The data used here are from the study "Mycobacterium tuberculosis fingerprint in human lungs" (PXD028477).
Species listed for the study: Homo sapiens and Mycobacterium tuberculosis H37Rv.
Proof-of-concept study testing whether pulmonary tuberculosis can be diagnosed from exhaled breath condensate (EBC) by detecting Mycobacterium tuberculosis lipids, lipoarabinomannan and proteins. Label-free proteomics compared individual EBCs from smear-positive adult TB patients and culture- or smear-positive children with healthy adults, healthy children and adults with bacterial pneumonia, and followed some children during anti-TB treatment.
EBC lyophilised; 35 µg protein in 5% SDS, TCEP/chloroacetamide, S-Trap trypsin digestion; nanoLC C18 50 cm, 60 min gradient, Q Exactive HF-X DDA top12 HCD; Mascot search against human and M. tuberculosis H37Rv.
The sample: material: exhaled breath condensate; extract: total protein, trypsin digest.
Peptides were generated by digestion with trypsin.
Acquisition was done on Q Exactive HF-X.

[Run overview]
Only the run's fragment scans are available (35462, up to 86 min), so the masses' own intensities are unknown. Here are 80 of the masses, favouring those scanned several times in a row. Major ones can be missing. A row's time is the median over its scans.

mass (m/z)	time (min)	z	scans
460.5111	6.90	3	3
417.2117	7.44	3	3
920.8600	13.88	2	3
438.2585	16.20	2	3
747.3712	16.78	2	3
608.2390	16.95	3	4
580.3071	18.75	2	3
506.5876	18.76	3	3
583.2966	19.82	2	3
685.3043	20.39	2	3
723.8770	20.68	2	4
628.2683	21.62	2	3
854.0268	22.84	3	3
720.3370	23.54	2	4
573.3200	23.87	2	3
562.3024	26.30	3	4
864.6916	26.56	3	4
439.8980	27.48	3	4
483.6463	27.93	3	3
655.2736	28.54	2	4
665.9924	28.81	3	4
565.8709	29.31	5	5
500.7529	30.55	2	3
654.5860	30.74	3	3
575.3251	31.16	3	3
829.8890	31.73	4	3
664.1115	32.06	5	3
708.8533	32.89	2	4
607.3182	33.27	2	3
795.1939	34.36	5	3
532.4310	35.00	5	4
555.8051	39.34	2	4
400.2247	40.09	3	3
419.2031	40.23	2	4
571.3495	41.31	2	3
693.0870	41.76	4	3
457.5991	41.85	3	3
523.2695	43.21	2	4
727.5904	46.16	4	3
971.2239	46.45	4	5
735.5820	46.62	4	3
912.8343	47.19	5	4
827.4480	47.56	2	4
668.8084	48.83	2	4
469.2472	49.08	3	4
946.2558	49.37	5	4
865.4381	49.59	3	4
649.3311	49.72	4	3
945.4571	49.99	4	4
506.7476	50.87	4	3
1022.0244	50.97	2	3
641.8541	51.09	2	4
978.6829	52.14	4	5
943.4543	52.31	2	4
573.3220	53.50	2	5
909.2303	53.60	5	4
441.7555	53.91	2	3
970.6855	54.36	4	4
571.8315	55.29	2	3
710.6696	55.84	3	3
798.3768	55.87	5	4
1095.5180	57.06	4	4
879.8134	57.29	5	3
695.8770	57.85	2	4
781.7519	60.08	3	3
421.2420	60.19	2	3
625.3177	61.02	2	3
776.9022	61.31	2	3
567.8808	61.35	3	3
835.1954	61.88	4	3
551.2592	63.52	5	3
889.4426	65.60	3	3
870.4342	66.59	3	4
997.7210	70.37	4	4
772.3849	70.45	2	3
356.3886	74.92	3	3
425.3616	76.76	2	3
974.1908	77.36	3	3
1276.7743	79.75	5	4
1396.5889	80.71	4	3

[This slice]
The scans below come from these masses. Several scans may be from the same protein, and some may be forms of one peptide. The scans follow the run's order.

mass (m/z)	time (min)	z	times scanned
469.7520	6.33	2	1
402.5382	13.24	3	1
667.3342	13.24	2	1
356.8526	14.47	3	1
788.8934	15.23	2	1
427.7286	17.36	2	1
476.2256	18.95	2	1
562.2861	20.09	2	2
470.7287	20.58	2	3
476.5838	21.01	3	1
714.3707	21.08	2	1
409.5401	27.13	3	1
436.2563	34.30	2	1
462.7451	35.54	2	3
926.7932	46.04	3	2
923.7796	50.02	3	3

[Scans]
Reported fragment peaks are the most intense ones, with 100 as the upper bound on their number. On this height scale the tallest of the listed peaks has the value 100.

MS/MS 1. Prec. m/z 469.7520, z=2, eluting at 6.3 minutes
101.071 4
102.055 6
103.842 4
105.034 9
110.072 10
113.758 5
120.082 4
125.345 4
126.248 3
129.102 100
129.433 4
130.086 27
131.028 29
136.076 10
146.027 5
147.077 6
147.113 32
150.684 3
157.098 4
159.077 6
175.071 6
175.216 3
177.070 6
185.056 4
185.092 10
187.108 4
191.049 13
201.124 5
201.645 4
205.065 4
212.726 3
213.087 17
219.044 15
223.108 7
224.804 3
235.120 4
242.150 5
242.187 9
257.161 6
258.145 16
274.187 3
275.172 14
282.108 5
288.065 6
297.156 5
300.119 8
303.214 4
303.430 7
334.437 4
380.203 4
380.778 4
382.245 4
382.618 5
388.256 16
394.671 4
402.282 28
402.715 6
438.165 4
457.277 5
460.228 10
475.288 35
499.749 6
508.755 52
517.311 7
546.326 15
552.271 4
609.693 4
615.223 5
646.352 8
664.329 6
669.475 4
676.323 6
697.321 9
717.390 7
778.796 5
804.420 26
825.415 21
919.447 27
Peak annotations:
147.113: y1
275.172: y2
388.256: y3
475.288: y4
546.326: y5
697.321: y6
825.415: y7
242.187: b2
664.329: b6
129.102: y1-H2O
130.086: y1-NH3
257.161: y2-H2O
258.145: y2-NH3
457.277: y4-H2O
438.165: internal KC[+47.9847]AS
101.071: imm. Q
Suggested sequence: LKC[+47.9847]ASLQK, probability 0.90

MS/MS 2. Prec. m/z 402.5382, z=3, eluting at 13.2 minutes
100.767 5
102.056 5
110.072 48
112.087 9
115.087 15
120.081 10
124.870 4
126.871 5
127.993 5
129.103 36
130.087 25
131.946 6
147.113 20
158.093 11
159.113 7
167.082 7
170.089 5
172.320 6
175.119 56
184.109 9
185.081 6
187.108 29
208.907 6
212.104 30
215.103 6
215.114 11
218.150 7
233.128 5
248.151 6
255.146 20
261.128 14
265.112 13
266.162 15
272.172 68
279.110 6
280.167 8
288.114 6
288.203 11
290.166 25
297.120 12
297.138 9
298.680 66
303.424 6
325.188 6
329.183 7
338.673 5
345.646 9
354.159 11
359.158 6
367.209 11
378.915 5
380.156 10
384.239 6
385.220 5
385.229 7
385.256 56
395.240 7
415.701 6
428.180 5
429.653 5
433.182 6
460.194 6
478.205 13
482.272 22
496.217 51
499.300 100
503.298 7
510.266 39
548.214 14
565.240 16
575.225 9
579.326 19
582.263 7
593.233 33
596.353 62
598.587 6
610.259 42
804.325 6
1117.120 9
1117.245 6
Peak annotations:
175.119: y1
272.172: y2
385.256: y3
499.300: y4
596.353: y5
298.680: y5(2+)
266.162: b2
496.217: b4
610.259: b5
354.159: b6(2+)
158.093: y1-NH3
255.146: y2-NH3
482.272: y4-NH3
579.326: y5-NH3
290.166: y5-NH3(2+)
248.151: b2-H2O
478.205: b4-H2O
593.233: b5-NH3
297.120: b5-NH3(2+)
345.646: b6-NH3(2+)
804.325: b7-NH3
582.263: a5
184.109: internal NP-CO
212.104: internal NP
325.188: internal PNL
359.158: internal KDD
110.072: imm. H
112.087: imm. R-NH3
Suggested sequence: HKDDNPNLPR, probability 0.99

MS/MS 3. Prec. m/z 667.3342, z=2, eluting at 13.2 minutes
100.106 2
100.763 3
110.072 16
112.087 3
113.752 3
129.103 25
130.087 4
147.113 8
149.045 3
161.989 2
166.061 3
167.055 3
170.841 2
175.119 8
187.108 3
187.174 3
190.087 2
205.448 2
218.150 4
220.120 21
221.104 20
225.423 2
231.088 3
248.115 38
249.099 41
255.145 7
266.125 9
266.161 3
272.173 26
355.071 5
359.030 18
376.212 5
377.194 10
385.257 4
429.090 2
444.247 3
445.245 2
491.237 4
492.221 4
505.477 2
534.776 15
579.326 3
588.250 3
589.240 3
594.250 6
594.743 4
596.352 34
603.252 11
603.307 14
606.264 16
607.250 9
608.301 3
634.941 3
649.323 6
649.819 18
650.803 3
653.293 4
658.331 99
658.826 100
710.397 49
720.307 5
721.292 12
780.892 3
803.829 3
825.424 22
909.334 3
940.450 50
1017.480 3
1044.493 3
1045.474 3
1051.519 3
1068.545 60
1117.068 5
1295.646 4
Compared with scan 2, the neutral mass is about 128.06 Da heavier. Shared peaks include that scan's y1, y2, y3 and y5.
Peak annotations:
175.119: y1
272.173: y2
385.257: y3
596.352: y5
710.397: y6
825.424: y7
940.450: y8
1068.545: y9
534.776: y9(2+)
603.307: y10(2+)
266.125: b2
255.145: y2-NH3
579.326: y5-NH3
1051.519: y9-NH3
248.115: b2-H2O
249.099: b2-NH3
376.212: b3-H2O
377.194: b3-NH3
491.237: b4-H2O
492.221: b4-NH3
606.264: b5-H2O
607.250: b5-NH3
720.307: b6-H2O
721.292: b6-NH3
1044.493: b9-H2O
1045.474: b9-NH3
658.331: prec-H2O(2+)
658.826: prec-NH3(2+)
266.161: internal HK
110.072: imm. H
112.087: imm. R-NH3
Suggested sequence: QHKDDNPNLPR, probability 0.99

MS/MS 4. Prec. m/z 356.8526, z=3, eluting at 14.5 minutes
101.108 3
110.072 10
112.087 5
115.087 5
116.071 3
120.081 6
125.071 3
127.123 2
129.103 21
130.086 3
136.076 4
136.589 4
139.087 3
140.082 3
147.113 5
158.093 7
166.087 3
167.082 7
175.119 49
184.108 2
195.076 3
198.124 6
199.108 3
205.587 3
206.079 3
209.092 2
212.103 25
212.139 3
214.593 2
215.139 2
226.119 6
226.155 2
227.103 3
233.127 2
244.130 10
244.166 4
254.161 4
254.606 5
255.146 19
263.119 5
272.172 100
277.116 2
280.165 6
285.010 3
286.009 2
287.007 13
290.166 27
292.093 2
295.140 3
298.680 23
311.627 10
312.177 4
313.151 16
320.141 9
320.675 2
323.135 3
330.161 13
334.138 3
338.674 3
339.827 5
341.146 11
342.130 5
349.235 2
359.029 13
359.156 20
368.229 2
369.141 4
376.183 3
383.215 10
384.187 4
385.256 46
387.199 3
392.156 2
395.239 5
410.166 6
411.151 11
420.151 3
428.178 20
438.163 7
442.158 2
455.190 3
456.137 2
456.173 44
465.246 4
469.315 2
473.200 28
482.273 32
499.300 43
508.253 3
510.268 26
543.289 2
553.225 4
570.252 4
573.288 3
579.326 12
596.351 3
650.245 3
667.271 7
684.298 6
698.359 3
Relative to scan 2, this peptide measures about 137.06 Da lighter. Shared peaks include scan 2's y1, y2, y3, y4, y5 and y5(2+). Moved by the same mass: scan 2's b4 to 359.156 (b3 here), b5 to 473.200 (b4 here).
Peak annotations:
175.119: y1
272.172: y2
136.589: y2(2+)
385.256: y3
499.300: y4
596.351: y5
298.680: y5(2+)
244.130: b2
359.156: b3
473.200: b4
570.252: b5
684.298: b6
158.093: y1-NH3
254.161: y2-H2O
255.146: y2-NH3
368.229: y3-NH3
482.273: y4-NH3
579.326: y5-NH3
290.166: y5-NH3(2+)
226.119: b2-H2O
227.103: b2-NH3
341.146: b3-H2O
342.130: b3-NH3
455.190: b4-H2O
456.173: b4-NH3
553.225: b5-NH3
277.116: b5-NH3(2+)
667.271: b6-NH3
334.138: b6-NH3(2+)
101.108: a1
184.108: internal NP-CO
212.103: internal NP
442.158: internal DDNP
112.087: imm. R-NH3
Suggested sequence: KDDNPNLPR, probability 0.99

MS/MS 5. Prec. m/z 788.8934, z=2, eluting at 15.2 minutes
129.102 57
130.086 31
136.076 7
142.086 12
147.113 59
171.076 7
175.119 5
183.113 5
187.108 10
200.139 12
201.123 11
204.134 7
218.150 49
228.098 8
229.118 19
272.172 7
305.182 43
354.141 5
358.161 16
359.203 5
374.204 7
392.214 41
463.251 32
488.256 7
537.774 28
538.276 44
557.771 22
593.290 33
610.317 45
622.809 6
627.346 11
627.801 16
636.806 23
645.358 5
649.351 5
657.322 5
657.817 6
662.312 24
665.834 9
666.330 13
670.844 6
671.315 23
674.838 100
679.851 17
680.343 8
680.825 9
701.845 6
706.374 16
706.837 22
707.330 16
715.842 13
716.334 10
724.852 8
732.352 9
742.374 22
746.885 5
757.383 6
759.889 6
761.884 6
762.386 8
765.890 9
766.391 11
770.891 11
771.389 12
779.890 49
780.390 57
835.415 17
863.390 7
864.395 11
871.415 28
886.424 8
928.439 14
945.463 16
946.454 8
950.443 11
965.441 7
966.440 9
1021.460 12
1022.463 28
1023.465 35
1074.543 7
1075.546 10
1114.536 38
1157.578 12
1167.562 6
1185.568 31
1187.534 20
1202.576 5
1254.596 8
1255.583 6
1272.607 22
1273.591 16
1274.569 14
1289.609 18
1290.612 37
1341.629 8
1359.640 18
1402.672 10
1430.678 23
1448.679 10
Peak annotations:
147.113: y1
218.150: y2
305.182: y3
392.214: y4
463.251: y5
649.351: y6
706.374: y7
835.415: y8
950.443: y9
610.317: y11(2+)
674.838: y12(2+)
732.352: y13(2+)
229.118: b2
358.161: b3
627.346: b5
742.374: b6
871.415: b7
928.439: b8
1114.536: b9
557.771: b9(2+)
1185.568: b10
593.290: b10(2+)
1272.607: b11
636.806: b11(2+)
1359.640: b12
1430.678: b13
715.842: b13(2+)
129.102: y1-H2O
130.086: y1-NH3
200.139: y2-H2O
374.204: y4-H2O
665.834: y12-H2O(2+)
666.330: y12-NH3(2+)
1167.562: b10-H2O
1254.596: b11-H2O
1255.583: b11-NH3
627.801: b11-H2O(2+)
1341.629: b12-H2O
671.315: b12-H2O(2+)
706.837: b13-H2O(2+)
707.330: b13-NH3(2+)
201.123: a2
1157.578: a10
1402.672: a13
779.890: prec-H2O(2+)
780.390: prec-H2O(2+) M+1
Suggested sequence: LDELRDEGK[+58.0055]ASSAK, probability 0.75

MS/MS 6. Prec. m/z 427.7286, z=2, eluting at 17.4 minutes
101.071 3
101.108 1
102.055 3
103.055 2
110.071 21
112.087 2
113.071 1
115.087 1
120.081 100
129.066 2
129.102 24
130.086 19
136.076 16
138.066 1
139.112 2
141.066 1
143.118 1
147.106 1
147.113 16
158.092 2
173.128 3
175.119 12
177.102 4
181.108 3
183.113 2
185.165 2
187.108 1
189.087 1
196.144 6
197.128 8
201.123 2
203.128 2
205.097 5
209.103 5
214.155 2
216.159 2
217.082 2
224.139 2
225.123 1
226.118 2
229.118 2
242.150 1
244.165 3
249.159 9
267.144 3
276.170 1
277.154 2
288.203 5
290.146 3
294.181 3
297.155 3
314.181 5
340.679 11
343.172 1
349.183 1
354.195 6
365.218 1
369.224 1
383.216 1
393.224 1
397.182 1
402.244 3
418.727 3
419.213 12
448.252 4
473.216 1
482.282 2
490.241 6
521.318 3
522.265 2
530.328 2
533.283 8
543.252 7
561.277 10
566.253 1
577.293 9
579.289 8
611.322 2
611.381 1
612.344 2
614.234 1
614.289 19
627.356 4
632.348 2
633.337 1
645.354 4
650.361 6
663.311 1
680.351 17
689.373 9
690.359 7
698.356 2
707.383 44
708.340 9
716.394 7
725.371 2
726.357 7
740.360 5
Peak annotations:
147.113: y1
294.181: y2
365.218: y3
521.318: y4
650.361: y5
707.383: y6
354.195: y6(2+)
205.097: b2
490.241: b4
561.277: b5
708.340: b6
129.102: y1-H2O
130.086: y1-NH3
276.170: y2-H2O
277.154: y2-NH3
632.348: y5-H2O
633.337: y5-NH3
689.373: y6-H2O
690.359: y6-NH3
473.216: b4-NH3
177.102: a2
533.283: a5
680.351: a6
418.727: prec-H2O(2+)
419.213: prec-NH3(2+)
343.172: internal GER
101.108: imm. K
102.055: imm. E
112.087: imm. R-NH3
120.081: imm. F
Suggested sequence: FGERAFK, probability 0.99

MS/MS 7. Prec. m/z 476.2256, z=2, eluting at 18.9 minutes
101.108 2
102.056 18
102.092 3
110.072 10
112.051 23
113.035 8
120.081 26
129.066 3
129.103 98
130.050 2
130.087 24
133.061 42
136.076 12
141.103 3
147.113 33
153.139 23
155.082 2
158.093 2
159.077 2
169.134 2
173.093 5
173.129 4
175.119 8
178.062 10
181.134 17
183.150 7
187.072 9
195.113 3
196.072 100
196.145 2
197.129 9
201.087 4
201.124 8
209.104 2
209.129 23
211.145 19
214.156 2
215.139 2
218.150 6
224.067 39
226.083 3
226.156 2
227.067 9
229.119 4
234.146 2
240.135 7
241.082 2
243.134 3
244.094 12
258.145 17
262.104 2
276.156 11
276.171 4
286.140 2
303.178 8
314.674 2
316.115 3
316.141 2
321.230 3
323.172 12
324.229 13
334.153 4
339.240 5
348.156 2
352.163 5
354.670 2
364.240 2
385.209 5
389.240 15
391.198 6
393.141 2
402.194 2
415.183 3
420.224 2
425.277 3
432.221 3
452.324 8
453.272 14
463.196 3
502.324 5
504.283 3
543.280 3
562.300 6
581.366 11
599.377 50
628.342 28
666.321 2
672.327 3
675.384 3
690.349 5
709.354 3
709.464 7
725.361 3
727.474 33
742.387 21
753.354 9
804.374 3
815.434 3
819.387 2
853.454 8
Peak annotations:
133.061: y1
262.104: y2
804.374: y7
276.171: b2
391.198: b3
504.283: b4
690.349: b6
819.387: b7
244.094: y2-H2O
101.108: imm. K
102.056: imm. E
120.081: imm. F
Suggested sequence: FKDLGEEN, probability 0.75

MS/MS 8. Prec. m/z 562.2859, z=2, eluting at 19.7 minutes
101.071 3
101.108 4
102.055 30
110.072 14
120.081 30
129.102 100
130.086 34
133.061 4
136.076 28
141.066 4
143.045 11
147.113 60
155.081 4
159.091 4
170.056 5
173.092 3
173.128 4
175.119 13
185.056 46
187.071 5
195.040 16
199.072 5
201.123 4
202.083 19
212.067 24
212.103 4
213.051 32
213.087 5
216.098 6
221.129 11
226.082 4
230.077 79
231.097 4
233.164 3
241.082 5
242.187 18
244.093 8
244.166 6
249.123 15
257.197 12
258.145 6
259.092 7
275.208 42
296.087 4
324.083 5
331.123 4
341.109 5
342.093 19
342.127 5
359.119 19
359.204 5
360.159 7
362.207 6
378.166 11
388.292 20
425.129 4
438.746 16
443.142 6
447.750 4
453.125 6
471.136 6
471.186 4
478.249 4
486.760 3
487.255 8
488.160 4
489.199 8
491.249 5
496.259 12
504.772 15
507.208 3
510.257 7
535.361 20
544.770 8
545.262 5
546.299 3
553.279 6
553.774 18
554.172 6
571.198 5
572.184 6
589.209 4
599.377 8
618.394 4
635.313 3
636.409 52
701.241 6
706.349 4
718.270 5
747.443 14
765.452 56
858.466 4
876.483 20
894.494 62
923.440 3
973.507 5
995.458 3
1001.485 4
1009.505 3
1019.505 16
Peak annotations:
147.113: y1
275.208: y2
388.292: y3
535.361: y4
636.409: y5
765.452: y6
894.494: y7
447.750: y7(2+)
504.772: y8(2+)
230.077: b2
359.119: b3
488.160: b4
589.209: b5
129.102: y1-H2O
130.086: y1-NH3
257.197: y2-H2O
618.394: y5-H2O
747.443: y6-H2O
876.483: y7-H2O
438.746: y7-H2O(2+)
496.259: y8-NH3(2+)
212.067: b2-H2O
213.051: b2-NH3
341.109: b3-H2O
342.093: b3-NH3
471.136: b4-NH3
571.198: b5-H2O
572.184: b5-NH3
718.270: b6-H2O
202.083: a2
331.123: a3
553.279: prec-H2O(2+)
553.774: prec-NH3(2+)
213.087: internal ET-H2O
216.098: internal NE-CO
221.129: internal TF-CO
226.082: internal NE-H2O
231.097: internal ET
241.082: internal EE-H2O
242.187: internal LK
244.093: internal NE
249.123: internal TF
259.092: internal EE
362.207: internal TFL
378.166: internal ETF
491.249: internal ETFL
507.208: internal EETF
101.108: imm. K
102.055: imm. E
120.081: imm. F
Suggested sequence: DNEETFLKK, probability 0.99

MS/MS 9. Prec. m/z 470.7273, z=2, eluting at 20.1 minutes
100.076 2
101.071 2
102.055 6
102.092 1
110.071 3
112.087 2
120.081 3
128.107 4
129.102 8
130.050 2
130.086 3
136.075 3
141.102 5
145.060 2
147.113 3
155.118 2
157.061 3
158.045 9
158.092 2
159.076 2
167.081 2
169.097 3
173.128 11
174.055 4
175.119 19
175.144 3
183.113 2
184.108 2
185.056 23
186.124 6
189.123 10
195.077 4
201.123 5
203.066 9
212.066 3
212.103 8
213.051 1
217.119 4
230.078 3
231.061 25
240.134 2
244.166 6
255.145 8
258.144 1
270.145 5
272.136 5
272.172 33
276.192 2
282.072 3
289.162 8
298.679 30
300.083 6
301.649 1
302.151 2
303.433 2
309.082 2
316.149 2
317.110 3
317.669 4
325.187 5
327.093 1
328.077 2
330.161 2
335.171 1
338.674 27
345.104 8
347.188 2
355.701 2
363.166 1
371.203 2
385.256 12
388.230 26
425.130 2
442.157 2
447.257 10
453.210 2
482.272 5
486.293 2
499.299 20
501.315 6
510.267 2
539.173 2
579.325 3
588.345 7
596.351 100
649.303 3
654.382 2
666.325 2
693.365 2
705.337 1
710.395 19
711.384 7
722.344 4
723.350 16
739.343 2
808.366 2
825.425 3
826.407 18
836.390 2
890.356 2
Relative to scan 4, the neutral mass is about 128.10 Da lighter. Recurring here: scan 4's y1, y2, y3, y4, y5 and y5(2+). Shifted by that mass: that scan's b3 to 231.061 (b2 here), b4 to 345.104 (b3 here), b5 to 442.157 (b4 here).
Peak annotations:
175.119: y1
272.172: y2
385.256: y3
499.299: y4
596.351: y5
298.679: y5(2+)
710.395: y6
355.701: y6(2+)
825.425: y7
231.061: b2
345.104: b3
442.157: b4
158.092: y1-NH3
255.145: y2-NH3
482.272: y4-NH3
579.325: y5-NH3
693.365: y6-NH3
347.188: y6-NH3(2+)
213.051: b2-H2O
327.093: b3-H2O
328.077: b3-NH3
425.130: b4-NH3
539.173: b5-NH3
203.066: a2
317.110: a3
184.108: internal NP-CO
212.103: internal NP
230.078: internal DN
325.187: internal PNL
112.087: imm. R-NH3
Suggested sequence: DDNPNLPR, probability 0.99

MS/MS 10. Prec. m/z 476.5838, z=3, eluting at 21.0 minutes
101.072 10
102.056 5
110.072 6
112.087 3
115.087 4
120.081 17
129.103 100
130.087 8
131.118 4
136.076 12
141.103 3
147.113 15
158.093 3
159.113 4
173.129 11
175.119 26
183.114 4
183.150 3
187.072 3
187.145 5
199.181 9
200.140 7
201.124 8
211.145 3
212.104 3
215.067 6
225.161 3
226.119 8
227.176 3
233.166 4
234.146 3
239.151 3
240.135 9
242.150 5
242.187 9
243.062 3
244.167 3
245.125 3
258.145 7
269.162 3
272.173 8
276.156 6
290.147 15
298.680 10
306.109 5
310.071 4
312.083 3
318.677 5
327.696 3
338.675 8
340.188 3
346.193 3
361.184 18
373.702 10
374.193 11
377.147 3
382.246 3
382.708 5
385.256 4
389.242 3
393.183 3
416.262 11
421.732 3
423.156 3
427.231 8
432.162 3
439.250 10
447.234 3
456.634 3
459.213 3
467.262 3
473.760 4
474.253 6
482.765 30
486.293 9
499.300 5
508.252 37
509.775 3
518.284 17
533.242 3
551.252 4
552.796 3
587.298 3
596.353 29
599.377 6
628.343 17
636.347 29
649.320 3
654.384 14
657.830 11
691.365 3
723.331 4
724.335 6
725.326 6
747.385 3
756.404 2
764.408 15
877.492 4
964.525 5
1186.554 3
Relative to scan 1, the neutral mass is about 489.24 Da heavier. The peaks in common include scan 1's b2. Moved by the same mass: that scan's y1 to 636.347 (y5 here), y2 to 764.408 (y6 here), y3 to 877.492 (y7 here), y4 to 964.525 (y8 here), y6 to 1186.554 (y10 here).
Peak annotations:
175.119: y1
361.184: y3
508.252: y4
636.347: y5
318.677: y5(2+)
764.408: y6
382.708: y6(2+)
877.492: y7
439.250: y7(2+)
964.525: y8
482.765: y8(2+)
518.284: y9(2+)
1186.554: y10
657.830: y11(2+)
242.187: b2
393.183: b3
551.252: b5
158.093: y1-NH3
747.385: y6-NH3
373.702: y6-H2O(2+)
374.193: y6-NH3(2+)
473.760: y8-H2O(2+)
474.253: y8-NH3(2+)
509.775: y9-NH3(2+)
649.320: y11-NH3(2+)
225.161: b2-NH3
533.242: b5-H2O
310.071: internal C[+47.9847]AS
423.156: internal C[+47.9847]ASL
101.072: imm. Q
102.056: imm. E
112.087: imm. R-NH3
120.081: imm. F
Suggested sequence: LKC[+47.9847]ASLQKFGER, probability 0.90

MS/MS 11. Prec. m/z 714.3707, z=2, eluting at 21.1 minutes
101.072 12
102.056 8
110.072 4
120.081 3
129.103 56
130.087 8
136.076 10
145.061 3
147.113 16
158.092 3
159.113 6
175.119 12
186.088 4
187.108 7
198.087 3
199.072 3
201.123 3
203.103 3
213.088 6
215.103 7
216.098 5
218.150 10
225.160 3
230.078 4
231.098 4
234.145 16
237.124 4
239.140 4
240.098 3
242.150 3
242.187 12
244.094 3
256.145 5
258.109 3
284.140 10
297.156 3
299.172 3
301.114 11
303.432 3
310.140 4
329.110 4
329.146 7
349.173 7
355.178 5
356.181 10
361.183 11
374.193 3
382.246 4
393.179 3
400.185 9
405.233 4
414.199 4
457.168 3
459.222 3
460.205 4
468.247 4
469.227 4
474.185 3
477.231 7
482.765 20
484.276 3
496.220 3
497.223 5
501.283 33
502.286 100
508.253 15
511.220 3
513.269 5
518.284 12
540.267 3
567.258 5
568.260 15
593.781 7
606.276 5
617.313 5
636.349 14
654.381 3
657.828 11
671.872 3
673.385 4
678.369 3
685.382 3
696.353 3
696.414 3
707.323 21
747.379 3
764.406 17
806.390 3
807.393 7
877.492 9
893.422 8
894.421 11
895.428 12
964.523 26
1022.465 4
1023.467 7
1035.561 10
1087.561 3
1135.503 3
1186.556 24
The same neutral mass as scan 10, in a different charge state and at about the same time. Recurring here: scan 10's y5, y6, y7, y8, y8(2+), y9(2+), y10 and y11(2+).
Peak annotations:
175.119: y1
361.183: y3
508.253: y4
636.349: y5
764.406: y6
877.492: y7
964.523: y8
482.765: y8(2+)
1035.561: y9
518.284: y9(2+)
1186.556: y10
593.781: y10(2+)
657.828: y11(2+)
242.187: b2
393.179: b3
158.092: y1-NH3
747.379: y6-NH3
374.193: y6-NH3(2+)
225.160: b2-NH3
101.072: imm. Q
102.056: imm. E
120.081: imm. F
Suggested sequence: LKC[+47.9847]ASLQKFGER, probability 0.90

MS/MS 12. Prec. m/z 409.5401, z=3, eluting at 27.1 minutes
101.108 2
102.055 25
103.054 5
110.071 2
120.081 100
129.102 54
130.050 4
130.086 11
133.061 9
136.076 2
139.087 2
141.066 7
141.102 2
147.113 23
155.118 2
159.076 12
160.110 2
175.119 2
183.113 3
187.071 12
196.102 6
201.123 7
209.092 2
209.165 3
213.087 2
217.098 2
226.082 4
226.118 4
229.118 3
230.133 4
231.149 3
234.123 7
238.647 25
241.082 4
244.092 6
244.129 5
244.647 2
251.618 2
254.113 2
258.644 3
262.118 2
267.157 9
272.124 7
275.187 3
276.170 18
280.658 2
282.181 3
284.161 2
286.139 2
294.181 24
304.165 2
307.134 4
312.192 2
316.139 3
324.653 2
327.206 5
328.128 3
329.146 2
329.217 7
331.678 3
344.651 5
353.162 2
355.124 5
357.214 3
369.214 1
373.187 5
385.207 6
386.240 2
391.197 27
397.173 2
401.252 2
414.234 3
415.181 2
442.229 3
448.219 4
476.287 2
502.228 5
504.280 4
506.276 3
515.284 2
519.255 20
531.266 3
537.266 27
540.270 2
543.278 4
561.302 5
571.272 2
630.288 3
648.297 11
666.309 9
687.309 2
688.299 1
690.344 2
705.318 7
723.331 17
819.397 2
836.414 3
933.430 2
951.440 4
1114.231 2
Peak annotations:
147.113: y1
294.181: y2
537.266: y4
666.309: y5
723.331: y6
836.414: y7
951.440: y8
540.270: y9(2+)
276.170: b2
391.197: b3
196.102: b3(2+)
504.280: b4
561.302: b5
690.344: b6
933.430: b8
129.102: y1-H2O
130.086: y1-NH3
519.255: y4-H2O
648.297: y5-H2O
324.653: y5-H2O(2+)
705.318: y6-H2O
353.162: y6-H2O(2+)
531.266: y9-H2O(2+)
373.187: b3-H2O
244.129: b4-NH3(2+)
476.287: a4
159.076: internal GE-CO
187.071: internal GE
201.123: internal DL-CO
226.082: internal EN-H2O
229.118: internal DL
234.123: internal NF-CO
244.092: internal EN
262.118: internal NF
286.139: internal DLG
357.214: internal KDL
414.234: internal KDLG
415.181: internal DLGE
101.108: imm. K
102.055: imm. E
120.081: imm. F
Suggested sequence: FKDLGEENFK, probability 0.99

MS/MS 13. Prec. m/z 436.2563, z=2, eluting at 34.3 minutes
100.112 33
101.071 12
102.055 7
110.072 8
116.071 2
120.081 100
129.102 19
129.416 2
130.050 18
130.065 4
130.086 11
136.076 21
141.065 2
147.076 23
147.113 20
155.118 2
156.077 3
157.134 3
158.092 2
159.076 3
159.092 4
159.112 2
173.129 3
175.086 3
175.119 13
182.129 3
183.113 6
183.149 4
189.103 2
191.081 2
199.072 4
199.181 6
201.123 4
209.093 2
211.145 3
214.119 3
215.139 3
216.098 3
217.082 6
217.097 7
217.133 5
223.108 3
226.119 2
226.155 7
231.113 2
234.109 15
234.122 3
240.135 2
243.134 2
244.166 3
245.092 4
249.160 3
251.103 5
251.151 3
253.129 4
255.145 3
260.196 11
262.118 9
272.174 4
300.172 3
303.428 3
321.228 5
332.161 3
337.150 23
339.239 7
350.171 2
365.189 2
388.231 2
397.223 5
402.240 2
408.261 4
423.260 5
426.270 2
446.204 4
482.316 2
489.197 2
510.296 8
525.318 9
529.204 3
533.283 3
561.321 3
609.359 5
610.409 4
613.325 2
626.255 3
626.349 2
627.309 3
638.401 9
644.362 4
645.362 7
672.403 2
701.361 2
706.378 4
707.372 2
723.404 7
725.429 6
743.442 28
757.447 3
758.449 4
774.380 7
Peak annotations:
147.076: y1
234.109: y2
226.155: b2
339.239: b3
525.318: b4
638.401: b5
725.429: b6
130.050: y1-NH3
216.098: y2-H2O
217.082: y2-NH3
321.228: b3-H2O
610.409: a5
101.071: imm. Q
159.092: imm. W
Suggested sequence: KPIWLSQ, probability 0.95

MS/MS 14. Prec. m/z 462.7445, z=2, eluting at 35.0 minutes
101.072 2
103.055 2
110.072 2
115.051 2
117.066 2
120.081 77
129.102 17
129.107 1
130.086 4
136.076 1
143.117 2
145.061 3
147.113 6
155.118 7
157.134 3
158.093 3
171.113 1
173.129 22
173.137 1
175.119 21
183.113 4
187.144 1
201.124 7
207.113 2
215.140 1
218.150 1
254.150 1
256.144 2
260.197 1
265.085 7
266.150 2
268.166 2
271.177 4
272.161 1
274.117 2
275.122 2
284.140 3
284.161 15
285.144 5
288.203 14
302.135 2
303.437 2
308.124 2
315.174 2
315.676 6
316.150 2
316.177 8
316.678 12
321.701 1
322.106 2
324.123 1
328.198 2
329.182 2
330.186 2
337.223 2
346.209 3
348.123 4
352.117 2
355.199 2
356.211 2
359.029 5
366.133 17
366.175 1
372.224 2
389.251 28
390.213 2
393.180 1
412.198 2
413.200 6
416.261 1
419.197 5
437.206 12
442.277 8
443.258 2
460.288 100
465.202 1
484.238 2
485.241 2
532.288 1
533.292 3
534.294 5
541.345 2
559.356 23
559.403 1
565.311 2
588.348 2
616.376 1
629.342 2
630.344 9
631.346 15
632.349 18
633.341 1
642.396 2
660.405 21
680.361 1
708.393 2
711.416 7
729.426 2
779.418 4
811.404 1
Peak annotations:
175.119: y1
288.203: y2
389.251: y3
460.288: y4
559.356: y5
660.405: y6
811.404: y7
265.085: b2
366.133: b3
465.202: b4
158.093: y1-NH3
271.177: y2-NH3
372.224: y3-NH3
442.277: y4-H2O
443.258: y4-NH3
541.345: y5-H2O
642.396: y6-H2O
321.701: y6-H2O(2+)
348.123: b3-H2O
437.206: a4
143.117: internal VA-CO
171.113: internal VA
173.129: internal TV-CO
183.113: internal TV-H2O
187.144: internal TL-CO
201.124: internal TV
215.140: internal TL
254.150: internal TVA-H2O
272.161: internal TVA
352.117: internal C[+47.9847]TV
Suggested sequence: LC[+47.9847]TVATLR, probability 0.90

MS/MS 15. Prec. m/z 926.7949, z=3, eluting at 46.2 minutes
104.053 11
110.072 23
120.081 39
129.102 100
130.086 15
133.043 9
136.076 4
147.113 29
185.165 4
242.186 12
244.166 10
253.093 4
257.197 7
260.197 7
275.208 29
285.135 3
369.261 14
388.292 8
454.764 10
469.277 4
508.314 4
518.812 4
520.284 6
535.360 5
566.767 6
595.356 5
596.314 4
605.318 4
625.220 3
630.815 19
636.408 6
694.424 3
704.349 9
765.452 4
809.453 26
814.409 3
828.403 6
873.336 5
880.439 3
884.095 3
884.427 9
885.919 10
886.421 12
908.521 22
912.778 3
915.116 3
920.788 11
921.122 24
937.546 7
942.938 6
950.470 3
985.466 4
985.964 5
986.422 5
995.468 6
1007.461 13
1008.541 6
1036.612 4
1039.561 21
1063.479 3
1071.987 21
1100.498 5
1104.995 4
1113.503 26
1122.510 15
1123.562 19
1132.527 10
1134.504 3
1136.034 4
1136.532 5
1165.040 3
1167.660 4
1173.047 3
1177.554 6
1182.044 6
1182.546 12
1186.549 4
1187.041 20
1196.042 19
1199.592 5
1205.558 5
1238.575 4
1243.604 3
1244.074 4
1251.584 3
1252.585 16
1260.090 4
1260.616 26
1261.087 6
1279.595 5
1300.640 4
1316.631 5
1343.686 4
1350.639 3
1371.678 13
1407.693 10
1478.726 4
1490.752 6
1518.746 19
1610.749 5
Against scan 8, this peptide measures about 1654.81 Da heavier. The peaks in common include that scan's y1, y2, y3, y4, y5 and y6.
Peak annotations:
147.113: y1
275.208: y2
388.292: y3
535.360: y4
636.408: y5
765.452: y6
1008.541: y8
1123.562: y9
1260.616: y10
630.815: y10(2+)
1407.693: y11
704.349: y11(2+)
1478.726: y12
985.466: y16(2+)
1205.558: y20(2+)
369.261: b3
595.356: b5
694.424: b6
809.453: b7
908.521: b8
454.764: b8(2+)
1039.561: b9
520.284: b9(2+)
1199.592: b10
1300.640: b11
1371.678: b12
1518.746: b13
828.403: b14(2+)
885.919: b15(2+)
942.938: b16(2+)
1007.461: b17(2+)
1071.987: b18(2+)
1122.510: b19(2+)
1196.042: b20(2+)
1252.585: b21(2+)
1316.631: b22(2+)
129.102: y1-H2O
130.086: y1-NH3
257.197: y2-H2O
1243.604: y10-NH3
1063.479: b18-NH3(2+)
1113.503: b19-H2O(2+)
1187.041: b20-H2O(2+)
1244.074: b21-NH3(2+)
185.165: a2
1343.686: a12
1490.752: a13
920.788: prec-H2O(3+)
921.122: prec-NH3(3+)
242.186: internal LK
253.093: internal HD
285.135: internal FH
104.053: imm. M
110.072: imm. H
120.081: imm. F
133.043: imm. C(cam)
886.421: b15(2+) M+1
985.964: y16(2+) M+1
Suggested sequence: LVRPEVDVMC[+57.0215]TAFHDNEETFLKK, probability 0.99

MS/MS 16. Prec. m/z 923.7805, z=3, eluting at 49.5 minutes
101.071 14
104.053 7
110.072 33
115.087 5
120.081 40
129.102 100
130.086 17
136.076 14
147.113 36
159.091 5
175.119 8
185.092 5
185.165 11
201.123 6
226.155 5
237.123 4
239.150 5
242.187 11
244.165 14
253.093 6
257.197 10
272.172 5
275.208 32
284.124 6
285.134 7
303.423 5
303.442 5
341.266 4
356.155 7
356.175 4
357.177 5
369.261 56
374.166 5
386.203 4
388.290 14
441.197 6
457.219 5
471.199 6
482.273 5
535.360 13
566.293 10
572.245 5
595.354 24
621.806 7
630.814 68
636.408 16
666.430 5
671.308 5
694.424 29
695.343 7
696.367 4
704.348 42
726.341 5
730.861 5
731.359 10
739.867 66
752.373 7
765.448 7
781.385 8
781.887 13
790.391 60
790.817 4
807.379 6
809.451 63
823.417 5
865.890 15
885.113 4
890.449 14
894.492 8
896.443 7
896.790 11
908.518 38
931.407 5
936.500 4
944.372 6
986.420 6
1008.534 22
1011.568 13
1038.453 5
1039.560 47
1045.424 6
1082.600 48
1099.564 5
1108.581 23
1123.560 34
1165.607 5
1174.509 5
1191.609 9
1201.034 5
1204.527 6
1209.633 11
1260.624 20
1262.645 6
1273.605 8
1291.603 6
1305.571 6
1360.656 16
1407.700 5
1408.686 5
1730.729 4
Relative to scan 15, this peptide measures about 9.04 Da lighter. The peaks in common include scan 15's y5, y6, y8, y9, y10, y10(2+), y11 and y11(2+). Shifted by that mass, divided by the ion's charge: scan 15's b11 to 1291.603, y20(2+) to 1201.034.
Peak annotations:
147.113: y1
275.208: y2
388.290: y3
535.360: y4
636.408: y5
765.448: y6
894.492: y7
1008.534: y8
1123.560: y9
1260.624: y10
630.814: y10(2+)
1407.700: y11
704.348: y11(2+)
739.867: y12(2+)
790.391: y13(2+)
865.890: y14(2+)
931.407: y15(2+)
1038.453: y17(2+)
1201.034: y20(2+)
369.261: b3
595.354: b5
694.424: b6
809.451: b7
908.518: b8
1039.560: b9
1291.603: b11
129.102: y1-H2O
130.086: y1-NH3
257.197: y2-H2O
621.806: y10-H2O(2+)
695.343: y11-H2O(2+)
730.861: y12-H2O(2+)
731.359: y12-NH3(2+)
781.385: y13-H2O(2+)
185.165: a2
341.266: a3
666.430: a6
1011.568: a9
242.187: internal LK
253.093: internal HD
285.134: internal FH
441.197: internal PEVD
457.219: internal TAFH
471.199: internal AFHD
482.273: internal VRPE
671.308: internal PEVDVM
104.053: imm. M
110.072: imm. H
120.081: imm. F
781.887: y13-H2O(2+) M+1
Suggested sequence: LVRPEVDVMC[+47.9847]TAFHDNEETFLKK, probability 0.90

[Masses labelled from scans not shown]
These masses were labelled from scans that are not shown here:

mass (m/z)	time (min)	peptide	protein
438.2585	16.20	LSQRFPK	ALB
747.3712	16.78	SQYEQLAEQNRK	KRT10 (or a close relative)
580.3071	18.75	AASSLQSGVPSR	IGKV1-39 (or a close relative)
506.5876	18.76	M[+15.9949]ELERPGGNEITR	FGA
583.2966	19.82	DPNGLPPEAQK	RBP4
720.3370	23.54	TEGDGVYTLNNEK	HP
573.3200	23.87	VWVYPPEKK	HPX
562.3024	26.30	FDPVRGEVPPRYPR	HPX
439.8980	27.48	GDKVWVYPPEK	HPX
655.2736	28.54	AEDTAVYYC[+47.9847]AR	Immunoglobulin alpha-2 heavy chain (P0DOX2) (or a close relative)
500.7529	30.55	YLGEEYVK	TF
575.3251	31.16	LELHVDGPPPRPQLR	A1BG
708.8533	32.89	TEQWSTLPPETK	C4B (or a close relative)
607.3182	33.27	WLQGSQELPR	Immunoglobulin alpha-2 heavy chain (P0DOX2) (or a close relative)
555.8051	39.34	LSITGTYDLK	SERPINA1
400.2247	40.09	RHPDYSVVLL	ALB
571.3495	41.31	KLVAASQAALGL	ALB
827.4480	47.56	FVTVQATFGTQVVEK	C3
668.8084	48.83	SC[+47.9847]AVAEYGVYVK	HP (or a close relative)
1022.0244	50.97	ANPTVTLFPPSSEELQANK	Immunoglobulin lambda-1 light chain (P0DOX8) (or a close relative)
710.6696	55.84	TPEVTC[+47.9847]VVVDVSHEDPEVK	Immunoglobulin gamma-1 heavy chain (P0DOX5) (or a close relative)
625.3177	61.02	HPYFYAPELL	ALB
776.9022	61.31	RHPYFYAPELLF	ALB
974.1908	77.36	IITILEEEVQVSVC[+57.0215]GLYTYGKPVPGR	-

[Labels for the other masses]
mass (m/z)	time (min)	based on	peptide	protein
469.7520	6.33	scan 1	LKC[+47.9847]ASLQK	ALB
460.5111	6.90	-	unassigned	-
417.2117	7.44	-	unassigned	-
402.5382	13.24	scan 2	HKDDNPNLPR	ALB
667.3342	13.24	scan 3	QHKDDNPNLPR	ALB
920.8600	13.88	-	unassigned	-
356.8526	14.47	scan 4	KDDNPNLPR	ALB
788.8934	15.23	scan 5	LDELRDEGK[+58.0055]ASSAK (uncertain)	ALB, if the peptide is right
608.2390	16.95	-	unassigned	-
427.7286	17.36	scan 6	FGERAFK	ALB
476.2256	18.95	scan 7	FKDLGEEN (uncertain)	ALB, if the peptide is right
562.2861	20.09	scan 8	DNEETFLKK	ALB
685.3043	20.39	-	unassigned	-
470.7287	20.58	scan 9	DDNPNLPR	ALB
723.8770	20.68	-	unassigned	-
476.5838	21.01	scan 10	LKC[+47.9847]ASLQKFGER	ALB
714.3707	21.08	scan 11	LKC[+47.9847]ASLQKFGER	ALB
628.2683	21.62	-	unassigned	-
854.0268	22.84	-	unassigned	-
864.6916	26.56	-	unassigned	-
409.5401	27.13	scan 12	FKDLGEENFK	ALB
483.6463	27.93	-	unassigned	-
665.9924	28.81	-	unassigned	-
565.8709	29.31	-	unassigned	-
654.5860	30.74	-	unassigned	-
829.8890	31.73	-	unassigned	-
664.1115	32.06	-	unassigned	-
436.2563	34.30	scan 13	KPIWLSQ	CD5L
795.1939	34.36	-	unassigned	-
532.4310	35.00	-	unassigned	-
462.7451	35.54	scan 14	LC[+47.9847]TVATLR	ALB
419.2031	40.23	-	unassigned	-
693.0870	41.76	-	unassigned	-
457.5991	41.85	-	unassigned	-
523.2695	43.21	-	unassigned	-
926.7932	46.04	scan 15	LVRPEVDVMC[+57.0215]TAFHDNEETFLKK	ALB
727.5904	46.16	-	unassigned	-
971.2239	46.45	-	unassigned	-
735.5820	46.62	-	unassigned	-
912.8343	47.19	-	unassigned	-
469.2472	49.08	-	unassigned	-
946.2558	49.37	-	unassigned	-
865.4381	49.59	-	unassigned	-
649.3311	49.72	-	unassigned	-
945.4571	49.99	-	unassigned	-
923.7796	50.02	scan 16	LVRPEVDVMC[+47.9847]TAFHDNEETFLKK	ALB
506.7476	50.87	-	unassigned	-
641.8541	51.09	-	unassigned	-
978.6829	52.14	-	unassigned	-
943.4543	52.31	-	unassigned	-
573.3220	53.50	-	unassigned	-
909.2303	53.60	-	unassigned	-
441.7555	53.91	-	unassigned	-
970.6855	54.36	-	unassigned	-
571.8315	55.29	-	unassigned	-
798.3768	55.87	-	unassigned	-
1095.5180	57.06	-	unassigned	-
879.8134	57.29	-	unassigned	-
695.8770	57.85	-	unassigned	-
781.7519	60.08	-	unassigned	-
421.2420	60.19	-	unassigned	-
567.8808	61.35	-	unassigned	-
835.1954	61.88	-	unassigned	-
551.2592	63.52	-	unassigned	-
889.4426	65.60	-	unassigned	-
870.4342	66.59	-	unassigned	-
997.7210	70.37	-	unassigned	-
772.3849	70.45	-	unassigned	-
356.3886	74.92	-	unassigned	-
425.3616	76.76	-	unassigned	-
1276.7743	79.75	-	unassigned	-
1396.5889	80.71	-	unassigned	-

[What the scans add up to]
- Scans 1, 2, 3, 4, 6, 8, 9, 10, 11, 12, 14, 15 and 16: 11 peptides of Albumin (ALB, P02768). These scans cover residues 35-44, 98-105, 128-161 and 222-236 of its 609 residues. Scans 5 and 7 may belong here too.